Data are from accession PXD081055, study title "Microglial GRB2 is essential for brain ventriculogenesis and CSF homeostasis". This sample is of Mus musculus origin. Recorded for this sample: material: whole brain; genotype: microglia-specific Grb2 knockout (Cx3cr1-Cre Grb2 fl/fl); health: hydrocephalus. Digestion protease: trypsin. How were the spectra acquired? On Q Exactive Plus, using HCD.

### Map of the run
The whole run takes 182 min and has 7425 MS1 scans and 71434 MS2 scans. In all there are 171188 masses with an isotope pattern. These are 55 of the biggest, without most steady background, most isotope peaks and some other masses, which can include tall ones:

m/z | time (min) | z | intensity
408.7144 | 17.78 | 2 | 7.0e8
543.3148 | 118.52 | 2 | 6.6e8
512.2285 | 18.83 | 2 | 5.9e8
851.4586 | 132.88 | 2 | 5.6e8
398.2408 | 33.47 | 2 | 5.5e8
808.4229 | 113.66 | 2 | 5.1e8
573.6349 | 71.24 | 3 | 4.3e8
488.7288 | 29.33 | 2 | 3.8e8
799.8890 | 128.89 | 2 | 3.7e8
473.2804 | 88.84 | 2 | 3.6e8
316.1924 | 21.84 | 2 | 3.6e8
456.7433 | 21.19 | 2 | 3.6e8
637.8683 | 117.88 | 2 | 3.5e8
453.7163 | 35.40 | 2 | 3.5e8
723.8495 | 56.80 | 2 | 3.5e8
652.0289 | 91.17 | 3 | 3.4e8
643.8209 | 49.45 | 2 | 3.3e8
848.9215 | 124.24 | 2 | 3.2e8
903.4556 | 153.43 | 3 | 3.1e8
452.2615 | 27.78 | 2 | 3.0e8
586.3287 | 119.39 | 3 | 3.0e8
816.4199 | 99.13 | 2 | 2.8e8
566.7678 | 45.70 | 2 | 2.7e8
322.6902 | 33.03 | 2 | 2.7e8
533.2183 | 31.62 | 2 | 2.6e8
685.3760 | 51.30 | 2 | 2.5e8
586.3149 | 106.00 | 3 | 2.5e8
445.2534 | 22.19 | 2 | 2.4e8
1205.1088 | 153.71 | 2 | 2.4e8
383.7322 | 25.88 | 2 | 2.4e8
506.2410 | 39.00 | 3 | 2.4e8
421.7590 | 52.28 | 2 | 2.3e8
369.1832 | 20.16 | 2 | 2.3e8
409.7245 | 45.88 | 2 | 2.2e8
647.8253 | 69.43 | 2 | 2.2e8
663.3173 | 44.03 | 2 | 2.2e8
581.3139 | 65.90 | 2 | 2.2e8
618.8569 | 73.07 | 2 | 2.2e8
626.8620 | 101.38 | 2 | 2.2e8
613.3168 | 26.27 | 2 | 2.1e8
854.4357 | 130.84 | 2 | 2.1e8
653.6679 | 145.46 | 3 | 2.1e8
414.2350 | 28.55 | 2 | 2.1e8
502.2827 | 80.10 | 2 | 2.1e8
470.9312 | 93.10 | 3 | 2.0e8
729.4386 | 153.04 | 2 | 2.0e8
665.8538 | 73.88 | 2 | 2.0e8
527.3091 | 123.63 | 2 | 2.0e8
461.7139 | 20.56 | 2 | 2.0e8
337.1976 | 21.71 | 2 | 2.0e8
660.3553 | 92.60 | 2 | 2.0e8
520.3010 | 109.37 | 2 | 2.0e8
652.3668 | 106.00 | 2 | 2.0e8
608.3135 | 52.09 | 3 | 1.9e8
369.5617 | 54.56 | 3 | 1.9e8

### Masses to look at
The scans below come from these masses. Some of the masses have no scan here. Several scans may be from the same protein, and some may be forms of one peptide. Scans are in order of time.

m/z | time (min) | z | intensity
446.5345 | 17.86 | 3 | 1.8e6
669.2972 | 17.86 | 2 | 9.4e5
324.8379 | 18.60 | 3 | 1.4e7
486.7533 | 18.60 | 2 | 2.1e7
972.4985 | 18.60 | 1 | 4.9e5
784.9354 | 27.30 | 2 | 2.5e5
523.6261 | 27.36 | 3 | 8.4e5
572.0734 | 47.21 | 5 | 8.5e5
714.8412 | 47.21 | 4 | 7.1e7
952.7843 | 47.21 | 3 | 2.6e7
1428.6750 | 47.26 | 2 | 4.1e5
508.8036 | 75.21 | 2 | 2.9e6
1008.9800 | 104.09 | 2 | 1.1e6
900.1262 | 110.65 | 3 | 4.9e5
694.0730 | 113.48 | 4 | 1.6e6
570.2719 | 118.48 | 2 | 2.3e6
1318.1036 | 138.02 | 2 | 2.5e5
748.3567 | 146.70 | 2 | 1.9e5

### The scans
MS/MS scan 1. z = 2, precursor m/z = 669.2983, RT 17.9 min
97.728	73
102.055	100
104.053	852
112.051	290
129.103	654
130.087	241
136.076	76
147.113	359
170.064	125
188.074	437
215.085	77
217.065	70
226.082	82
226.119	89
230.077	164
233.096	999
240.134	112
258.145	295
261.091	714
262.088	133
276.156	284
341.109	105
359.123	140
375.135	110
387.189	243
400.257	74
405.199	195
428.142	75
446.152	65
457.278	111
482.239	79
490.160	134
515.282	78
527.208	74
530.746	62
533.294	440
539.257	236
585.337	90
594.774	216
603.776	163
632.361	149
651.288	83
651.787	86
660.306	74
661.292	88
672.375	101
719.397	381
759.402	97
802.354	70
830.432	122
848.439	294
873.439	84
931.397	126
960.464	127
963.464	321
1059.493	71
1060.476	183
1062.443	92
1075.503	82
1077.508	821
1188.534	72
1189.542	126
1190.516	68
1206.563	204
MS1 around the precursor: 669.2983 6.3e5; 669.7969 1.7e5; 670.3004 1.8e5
Explained peaks: y1 (147.113), y2 (276.156), y3 (405.199), y4 (533.294), y5 (632.361), y6 (719.397), y7 (848.439), y8 (963.464), y8++ (482.239), y9 (1077.508), y9++ (539.257), y10++ (603.776), b2 (261.091), b3 (375.135), b4 (490.160), b9 (1062.443), y1-H2O (129.103), y1-NH3 (130.087), y2-H2O (258.145), y3-H2O (387.189), y4-H2O (515.282), y7-H2O (830.432), y9-H2O (1059.493), y9-NH3 (1060.476), y9-NH3++ (530.746), y10-H2O (1188.534), y10-H2O++ (594.774), a2 (233.096), int ND (230.077), int END-H2O (341.109), int END (359.123), int NDES (446.152), imm. E (102.055), imm. M (104.053)
Sequence: MENDESVKEEK [near certain, 99%]

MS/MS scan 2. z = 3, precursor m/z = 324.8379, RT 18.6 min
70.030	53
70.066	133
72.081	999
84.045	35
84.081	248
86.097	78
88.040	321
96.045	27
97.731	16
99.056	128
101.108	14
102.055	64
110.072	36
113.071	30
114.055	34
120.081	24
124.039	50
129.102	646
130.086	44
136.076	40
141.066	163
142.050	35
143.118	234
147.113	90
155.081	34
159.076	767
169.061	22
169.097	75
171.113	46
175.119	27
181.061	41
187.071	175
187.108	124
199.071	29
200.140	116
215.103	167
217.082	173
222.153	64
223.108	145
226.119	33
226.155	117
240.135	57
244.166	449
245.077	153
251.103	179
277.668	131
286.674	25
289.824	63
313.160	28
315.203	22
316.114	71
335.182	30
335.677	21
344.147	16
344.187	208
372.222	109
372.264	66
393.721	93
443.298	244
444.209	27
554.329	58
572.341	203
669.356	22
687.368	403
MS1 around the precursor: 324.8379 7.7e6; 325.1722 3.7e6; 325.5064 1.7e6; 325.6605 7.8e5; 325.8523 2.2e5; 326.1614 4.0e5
Explained peaks: y1 (147.113), y2 (244.166), y3 (372.264), y4 (443.298), y4++ (222.153), y5 (572.341), y5++ (286.674), y6 (687.368), y6++ (344.187), y7++ (393.721), b2 (187.071), y1-H2O (129.102), y1-NH3 (130.086), y2-H2O (226.155), y5-H2O (554.329), y5-H2O++ (277.668), y6-H2O (669.356), y6-H2O++ (335.182), y6-NH3++ (335.677), b2-H2O (169.061), a1 (88.040), a2 (159.076), int AV-CO (143.118), int AV (171.113), int VD-CO (187.108), int AK (200.140), int VD (215.103), int DE-CO (217.082), int DE (245.077), int DEA (316.114), int VDE (344.147), int DEAK (444.209), imm. P (70.066), imm. V (72.081), imm. E-H2O (84.045), imm. K-NH3 (84.081), imm. K (101.108), imm. E (102.055)
Sequence: DAVDEAKPK [near certain, 99%]

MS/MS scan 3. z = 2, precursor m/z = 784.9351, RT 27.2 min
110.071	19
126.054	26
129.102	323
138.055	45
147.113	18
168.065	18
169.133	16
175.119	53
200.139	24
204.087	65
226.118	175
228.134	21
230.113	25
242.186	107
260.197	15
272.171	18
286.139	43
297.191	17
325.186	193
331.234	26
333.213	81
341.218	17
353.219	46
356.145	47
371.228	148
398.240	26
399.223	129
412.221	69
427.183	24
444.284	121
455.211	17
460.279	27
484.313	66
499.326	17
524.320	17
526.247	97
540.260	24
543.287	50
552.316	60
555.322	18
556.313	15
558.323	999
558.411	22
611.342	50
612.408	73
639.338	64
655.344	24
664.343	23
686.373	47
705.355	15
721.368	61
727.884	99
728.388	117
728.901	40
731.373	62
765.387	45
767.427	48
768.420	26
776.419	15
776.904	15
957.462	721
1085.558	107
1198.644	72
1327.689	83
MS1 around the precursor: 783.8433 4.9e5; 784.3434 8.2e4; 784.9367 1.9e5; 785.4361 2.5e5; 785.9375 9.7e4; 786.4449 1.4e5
Explained peaks: y1 (175.119), y2 (272.171), y6 (731.373), y8 (957.462), y9 (1085.558), y9++ (543.287), y10 (1198.644), y11 (1327.689), y11++ (664.343), y12++ (728.388), b2 (242.186), b3 (371.228), b4 (484.313), b5 (612.408), y11-H2O++ (655.344), b3-H2O (353.219), precursor-NH3++ (776.419), int KELK (499.326)
Sequence: IKELKPEQETTPR [near certain, 99%]

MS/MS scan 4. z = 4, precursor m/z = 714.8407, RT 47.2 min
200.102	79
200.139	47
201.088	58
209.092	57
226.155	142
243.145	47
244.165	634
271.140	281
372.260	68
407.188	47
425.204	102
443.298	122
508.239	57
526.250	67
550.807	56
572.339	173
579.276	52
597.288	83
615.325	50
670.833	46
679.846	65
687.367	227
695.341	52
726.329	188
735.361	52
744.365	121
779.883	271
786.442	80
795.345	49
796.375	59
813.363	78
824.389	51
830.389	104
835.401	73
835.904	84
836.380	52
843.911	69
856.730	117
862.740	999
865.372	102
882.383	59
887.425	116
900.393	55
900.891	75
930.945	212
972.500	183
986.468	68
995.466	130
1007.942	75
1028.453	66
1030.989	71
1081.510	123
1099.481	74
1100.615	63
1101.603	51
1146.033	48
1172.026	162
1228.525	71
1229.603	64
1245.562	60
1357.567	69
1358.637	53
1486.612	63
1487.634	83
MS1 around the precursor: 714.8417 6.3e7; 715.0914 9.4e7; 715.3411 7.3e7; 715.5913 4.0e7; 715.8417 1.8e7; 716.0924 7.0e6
Against scan 2, this peptide measures about 1883.84 Da heavier. Recurring here: that scan's y2, y3, y4, y5 and y6.
Explained peaks: y2 (244.165), y3 (372.260), y4 (443.298), y5 (572.339), y6 (687.367), y7 (786.442), y9 (972.500), y10++ (550.807), y11++ (615.325), y12++ (679.846), y13++ (744.365), y14++ (779.883), y15++ (843.911), y16++ (887.425), y17++ (930.945), y18++ (995.466), y19++ (1030.989), y20++ (1081.510), y21++ (1146.033), y23+++ (830.389), y24+++ (862.740), b3 (271.140), b7 (695.341), y2-H2O (226.155), y12-H2O++ (670.833), y13-H2O++ (735.361), y15-NH3++ (835.401), y18-H2O++ (986.468), a3 (243.145), int AQ (200.102), int AK (200.139), int AE (201.088), int PPTE (425.204), int PPTET (526.250), int PPTETA (597.288), y15-NH3++ M+1 (835.904)
Sequence: AAQPPTETAESSQAEEEKDAVDEAKPK [near certain, 99%]

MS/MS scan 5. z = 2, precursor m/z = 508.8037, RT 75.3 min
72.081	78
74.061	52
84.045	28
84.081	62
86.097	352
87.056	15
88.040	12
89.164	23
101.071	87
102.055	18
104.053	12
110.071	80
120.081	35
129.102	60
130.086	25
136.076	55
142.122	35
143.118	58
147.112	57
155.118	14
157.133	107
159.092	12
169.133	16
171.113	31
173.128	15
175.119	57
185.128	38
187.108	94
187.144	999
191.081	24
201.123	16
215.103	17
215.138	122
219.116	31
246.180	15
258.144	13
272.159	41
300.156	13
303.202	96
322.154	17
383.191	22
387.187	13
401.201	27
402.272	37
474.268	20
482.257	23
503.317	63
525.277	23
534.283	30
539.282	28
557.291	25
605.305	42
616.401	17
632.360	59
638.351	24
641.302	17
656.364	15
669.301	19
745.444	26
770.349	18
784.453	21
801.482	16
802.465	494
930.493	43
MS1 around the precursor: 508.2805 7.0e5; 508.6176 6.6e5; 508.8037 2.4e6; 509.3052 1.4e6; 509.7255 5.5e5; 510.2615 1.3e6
Explained peaks: y1 (147.112), y2 (246.180), y3 (303.202), y4 (402.272), y5 (503.317), y6 (632.360), y7 (745.444), y8 (802.465), b2 (215.138), b3 (272.159), y1-H2O (129.102), y1-NH3 (130.086), y8-H2O (784.453), a1 (74.061), a2 (187.144), int IG-CO (143.118), int IG (171.113), int TV-CO (173.128), int TV (201.123), int TVG (258.144), int GLE (300.156), int ETVG (387.187), int GLET (401.201), imm. V (72.081), imm. E-H2O (84.045), imm. K-NH3 (84.081), imm. L/I (86.097), imm. E (102.055)
Sequence: TIGLETVGVK [near certain, 99%]

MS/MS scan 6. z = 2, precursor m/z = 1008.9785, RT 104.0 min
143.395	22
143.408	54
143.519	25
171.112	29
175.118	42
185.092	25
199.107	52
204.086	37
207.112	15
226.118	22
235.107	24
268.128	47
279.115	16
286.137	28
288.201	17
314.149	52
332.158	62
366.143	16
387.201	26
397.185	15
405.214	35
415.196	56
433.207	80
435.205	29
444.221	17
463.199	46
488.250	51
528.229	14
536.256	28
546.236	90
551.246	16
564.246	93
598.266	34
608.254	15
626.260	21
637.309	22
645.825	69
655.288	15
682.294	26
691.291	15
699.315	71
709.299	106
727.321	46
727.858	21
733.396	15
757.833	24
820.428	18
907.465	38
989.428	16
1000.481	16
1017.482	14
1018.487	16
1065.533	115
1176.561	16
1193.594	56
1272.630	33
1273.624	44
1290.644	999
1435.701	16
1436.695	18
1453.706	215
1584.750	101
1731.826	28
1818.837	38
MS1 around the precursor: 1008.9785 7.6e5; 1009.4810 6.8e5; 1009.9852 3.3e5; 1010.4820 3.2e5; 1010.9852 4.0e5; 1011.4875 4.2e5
Explained peaks: y1 (175.118), y2 (288.201), y6 (733.396), y7 (820.428), y8 (907.465), y10 (1065.533), y11 (1193.594), y12 (1290.644), y12++ (645.825), y13 (1453.706), y14 (1584.750), y15 (1731.826), y16 (1818.837), b2 (199.107), b3 (286.137), b4 (433.207), b5 (564.246), y11-NH3 (1176.561), y12-H2O (1272.630), y12-NH3 (1273.624), y12-NH3++ (637.309), y13-H2O (1435.701), y13-NH3 (1436.695), b3-H2O (268.128), b4-H2O (415.196), b5-H2O (546.236), b6-H2O (709.299), a2 (171.112), a4 (405.214), a5 (536.256), int PS (185.092), int SF-CO (207.112), int PQ (226.118), int SF (235.107), int FM (279.115), int PSF-H2O (314.149), int PSF (332.158), int PSFM (463.199), int PSFMY (626.260)
Sequence: TPSFMYPQGTSSSQMVLR [near certain, 99%]

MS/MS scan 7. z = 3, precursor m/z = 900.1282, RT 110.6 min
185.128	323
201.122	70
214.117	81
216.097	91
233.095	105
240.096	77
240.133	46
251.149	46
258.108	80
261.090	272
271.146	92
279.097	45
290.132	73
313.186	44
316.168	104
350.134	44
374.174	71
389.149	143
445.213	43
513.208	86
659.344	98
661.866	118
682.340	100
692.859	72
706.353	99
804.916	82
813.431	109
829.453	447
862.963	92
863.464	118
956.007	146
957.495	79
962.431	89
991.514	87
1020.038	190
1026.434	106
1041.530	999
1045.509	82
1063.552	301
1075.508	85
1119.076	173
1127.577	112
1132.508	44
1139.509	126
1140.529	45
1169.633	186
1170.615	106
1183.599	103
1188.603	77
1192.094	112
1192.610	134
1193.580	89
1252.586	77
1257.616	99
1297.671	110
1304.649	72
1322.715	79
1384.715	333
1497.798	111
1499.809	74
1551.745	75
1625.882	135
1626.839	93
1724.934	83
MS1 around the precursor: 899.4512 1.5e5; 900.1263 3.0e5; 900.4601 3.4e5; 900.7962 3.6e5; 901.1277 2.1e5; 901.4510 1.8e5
Explained peaks: y5 (659.344), y7 (829.453), y9 (1041.530), y10 (1169.633), y11 (1297.671), y12 (1384.715), y12++ (692.859), y13 (1497.798), y14 (1625.882), y14++ (813.431), y15 (1724.934), y15++ (862.963), y16++ (956.007), y17++ (991.514), y18++ (1020.038), y19++ (1063.552), y20++ (1127.577), y21++ (1192.094), y22++ (1257.616), b2 (185.128), b3 (316.168), b4 (445.213), y14-NH3++ (804.916), y20-NH3++ (1119.076), y21-NH3++ (1183.599), int LS (201.122), int QS (216.097), int ME-CO (233.095), int EQ-H2O (240.096), int EQ (258.108), int ME (261.090), int IME (374.174), int MEQ (389.149), y15++ M+1 (863.464)
Sequence: AIMEQSGAWVQLSQKPDGINLQER [near certain, 99%]

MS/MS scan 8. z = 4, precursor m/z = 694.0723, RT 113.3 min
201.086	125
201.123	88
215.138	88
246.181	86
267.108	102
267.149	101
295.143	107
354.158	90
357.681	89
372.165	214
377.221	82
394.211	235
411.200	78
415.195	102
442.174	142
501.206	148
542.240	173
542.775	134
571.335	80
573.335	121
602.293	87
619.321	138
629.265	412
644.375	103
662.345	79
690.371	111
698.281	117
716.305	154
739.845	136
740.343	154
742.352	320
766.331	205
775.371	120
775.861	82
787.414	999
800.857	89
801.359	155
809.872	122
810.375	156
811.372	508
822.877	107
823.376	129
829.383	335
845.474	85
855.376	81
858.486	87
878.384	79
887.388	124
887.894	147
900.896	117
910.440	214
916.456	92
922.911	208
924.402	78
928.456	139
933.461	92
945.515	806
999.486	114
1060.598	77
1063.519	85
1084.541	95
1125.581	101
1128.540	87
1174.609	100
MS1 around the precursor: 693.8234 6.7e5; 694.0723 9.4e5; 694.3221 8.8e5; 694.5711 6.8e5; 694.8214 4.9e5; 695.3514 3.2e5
Explained peaks: y2 (246.181), b3 (372.165), b4 (501.206), b5 (629.265), b6 (742.352), b7 (829.383), b7++ (415.195), b8 (928.456), b9 (999.486), b10 (1128.540), y15-NH3++ (878.384), b3-H2O (354.158), b7-H2O (811.372), b8-H2O (910.440)
Sequence: AYHEQLSVAEITSSC(+57.02)FEPNSQM(+15.99)VK as its M+2 isotope [toss-up, 45%]; alternatively AYHEQLSVAEITSSC(+57.02)FEPN(+0.98)SQM(+15.99)VK as its M+1 isotope [long shot, 35%]; alternatively AYHEQLSVAEITSSC(+57.02)FEPNSQ(+0.98)M(+15.99)VK as its M+1 isotope [long shot, 10%]
The 1 Da shift has two readings: isotope or deamidation.

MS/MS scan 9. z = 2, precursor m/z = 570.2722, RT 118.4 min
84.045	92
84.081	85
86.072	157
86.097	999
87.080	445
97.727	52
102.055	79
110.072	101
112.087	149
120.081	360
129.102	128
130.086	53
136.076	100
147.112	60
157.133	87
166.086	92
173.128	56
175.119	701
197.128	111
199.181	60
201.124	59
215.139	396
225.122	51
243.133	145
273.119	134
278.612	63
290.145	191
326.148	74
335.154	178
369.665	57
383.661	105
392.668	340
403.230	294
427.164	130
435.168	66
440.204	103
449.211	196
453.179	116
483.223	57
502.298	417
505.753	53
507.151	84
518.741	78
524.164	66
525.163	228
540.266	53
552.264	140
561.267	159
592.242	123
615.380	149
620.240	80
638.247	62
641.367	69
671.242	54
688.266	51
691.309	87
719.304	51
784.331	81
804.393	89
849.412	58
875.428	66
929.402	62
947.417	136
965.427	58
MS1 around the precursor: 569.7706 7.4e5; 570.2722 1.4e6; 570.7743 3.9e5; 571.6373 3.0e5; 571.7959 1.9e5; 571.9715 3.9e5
Explained peaks: y1 (175.119), y2 (290.145), y3 (403.230), y4 (502.298), y5 (615.380), y8++ (505.753), b4 (525.163), b5 (638.247), b8 (965.427), y2-NH3 (273.119), b4-H2O (507.151), b5-H3PO4 (540.266), b5-H2O (620.240), b6-H2O (719.304), b8-H2O (947.417), a1 (102.055), precursor-H2O++ (561.267), imm. E-H2O (84.045), imm. L/I (86.097), imm. R-NH3 (112.087)
Sequence: ES(+79.97)IDLVLDR [likely, 75%]; alternatively EIS(+79.97)DLVLDR [long shot, 5%]
These differ by one swap of neighbours.

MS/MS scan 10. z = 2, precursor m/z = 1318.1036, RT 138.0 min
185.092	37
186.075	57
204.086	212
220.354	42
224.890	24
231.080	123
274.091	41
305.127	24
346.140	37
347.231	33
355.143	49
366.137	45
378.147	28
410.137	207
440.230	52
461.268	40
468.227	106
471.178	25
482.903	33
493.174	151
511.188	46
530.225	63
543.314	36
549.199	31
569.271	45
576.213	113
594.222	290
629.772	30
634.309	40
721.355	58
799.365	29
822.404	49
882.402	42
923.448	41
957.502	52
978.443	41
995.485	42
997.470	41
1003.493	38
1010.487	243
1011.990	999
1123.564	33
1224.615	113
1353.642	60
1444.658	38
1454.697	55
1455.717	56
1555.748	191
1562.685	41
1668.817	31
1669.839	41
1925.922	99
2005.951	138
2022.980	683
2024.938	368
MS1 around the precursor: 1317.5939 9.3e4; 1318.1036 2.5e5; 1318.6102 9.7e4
Explained peaks: y3 (347.231), y4 (461.268), y6 (721.355), y7 (822.404), y8 (923.448), y9 (1010.487), y10 (1123.564), y11 (1224.615), y12 (1353.642), y13 (1454.697), y14 (1555.748), y15 (1668.817), y17 (1925.922), y18 (2022.980), y18++ (1011.990), b3 (410.137), b4 (511.188), y18-NH3 (2005.951), y18-NH3++ (1003.493), b3-CH4SO (346.140), b4-H2O (493.174), b5-H2O (594.222), int PPC(+57.02) (355.143), int PPC(+57.02)I (468.227)
Sequence: DFM(+15.99)TTPPC(+57.02)ITTETISTTMENSLK as its M+1 isotope [near certain, 99%]

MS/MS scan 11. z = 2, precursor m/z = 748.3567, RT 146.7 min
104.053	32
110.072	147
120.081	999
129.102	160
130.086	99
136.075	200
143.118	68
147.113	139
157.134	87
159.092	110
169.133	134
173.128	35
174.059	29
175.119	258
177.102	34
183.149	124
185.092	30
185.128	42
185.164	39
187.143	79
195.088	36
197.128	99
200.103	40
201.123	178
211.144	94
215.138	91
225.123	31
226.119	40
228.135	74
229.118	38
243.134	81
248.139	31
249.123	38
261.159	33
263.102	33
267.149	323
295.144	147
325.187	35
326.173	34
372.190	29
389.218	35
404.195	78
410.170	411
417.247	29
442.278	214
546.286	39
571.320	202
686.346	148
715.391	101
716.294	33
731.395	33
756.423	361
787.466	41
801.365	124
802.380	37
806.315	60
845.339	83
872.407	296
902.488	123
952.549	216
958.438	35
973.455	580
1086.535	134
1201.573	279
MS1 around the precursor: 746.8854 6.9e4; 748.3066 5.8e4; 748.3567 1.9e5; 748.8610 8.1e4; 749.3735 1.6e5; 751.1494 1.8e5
Explained peaks: y1 (175.119), y4 (442.278), y5 (571.320), y6 (686.346), y7 (801.365), y8 (872.407), y9 (973.455), y10 (1086.535), y11 (1201.573), b2 (295.144), b3 (410.170), a2 (267.149), int PL-CO (183.149), int IT-CO (187.143), int IT-H2O (197.128), int DI-CO (201.123), int PL (211.144), int IT (215.138), int DI (229.118), int FD (263.102), imm. F (120.081)
Sequence: FFDITADDEPLGR [near certain, 99%]

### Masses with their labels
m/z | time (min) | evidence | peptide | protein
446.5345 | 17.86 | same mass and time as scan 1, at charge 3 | MENDESVKEEK | Myef2
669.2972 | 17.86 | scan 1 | MENDESVKEEK | Myef2
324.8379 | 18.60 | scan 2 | DAVDEAKPK | Gap43
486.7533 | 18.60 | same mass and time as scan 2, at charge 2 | DAVDEAKPK | Gap43
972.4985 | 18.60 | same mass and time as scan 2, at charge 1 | DAVDEAKPK | Gap43
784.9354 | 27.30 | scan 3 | IKELKPEQETTPR | Epb41l1
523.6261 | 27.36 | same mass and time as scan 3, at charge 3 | IKELKPEQETTPR | Epb41l1
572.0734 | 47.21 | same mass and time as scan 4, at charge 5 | AAQPPTETAESSQAEEEKDAVDEAKPK | Gap43
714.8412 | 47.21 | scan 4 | AAQPPTETAESSQAEEEKDAVDEAKPK | Gap43
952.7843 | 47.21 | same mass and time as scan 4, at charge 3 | AAQPPTETAESSQAEEEKDAVDEAKPK | Gap43
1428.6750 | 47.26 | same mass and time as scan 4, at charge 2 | AAQPPTETAESSQAEEEKDAVDEAKPK | Gap43
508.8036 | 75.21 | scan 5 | TIGLETVGVK | Txnrd1
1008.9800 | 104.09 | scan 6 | TPSFMYPQGTSSSQMVLR | Nfasc
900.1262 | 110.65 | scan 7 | AIMEQSGAWVQLSQKPDGINLQER | Nova1
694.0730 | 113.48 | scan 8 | AYHEQLSVAEITSSC(+57.02)FEPNSQM(+15.99)VK as its M+2 isotope (uncertain) | Tuba8
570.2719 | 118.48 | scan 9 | ES(+79.97)IDLVLDR (uncertain) | Tuba8, if the peptide is right
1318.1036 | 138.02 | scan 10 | DFM(+15.99)TTPPC(+57.02)ITTETISTTMENSLK as its M+1 isotope | Epb41l1
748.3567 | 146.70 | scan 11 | FFDITADDEPLGR | Ppia

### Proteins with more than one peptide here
- Scans 2 and 4: 2 peptides of Neuromodulin (Gap43, P06837). These scans cover residues 182-208 of its 227 residues.
- Scans 3 and 10: 2 peptides of Band 4.1-like protein 1 (Epb41l1, Q9Z2H5). These scans cover residues 479-491 and 737-759 of its 879 residues.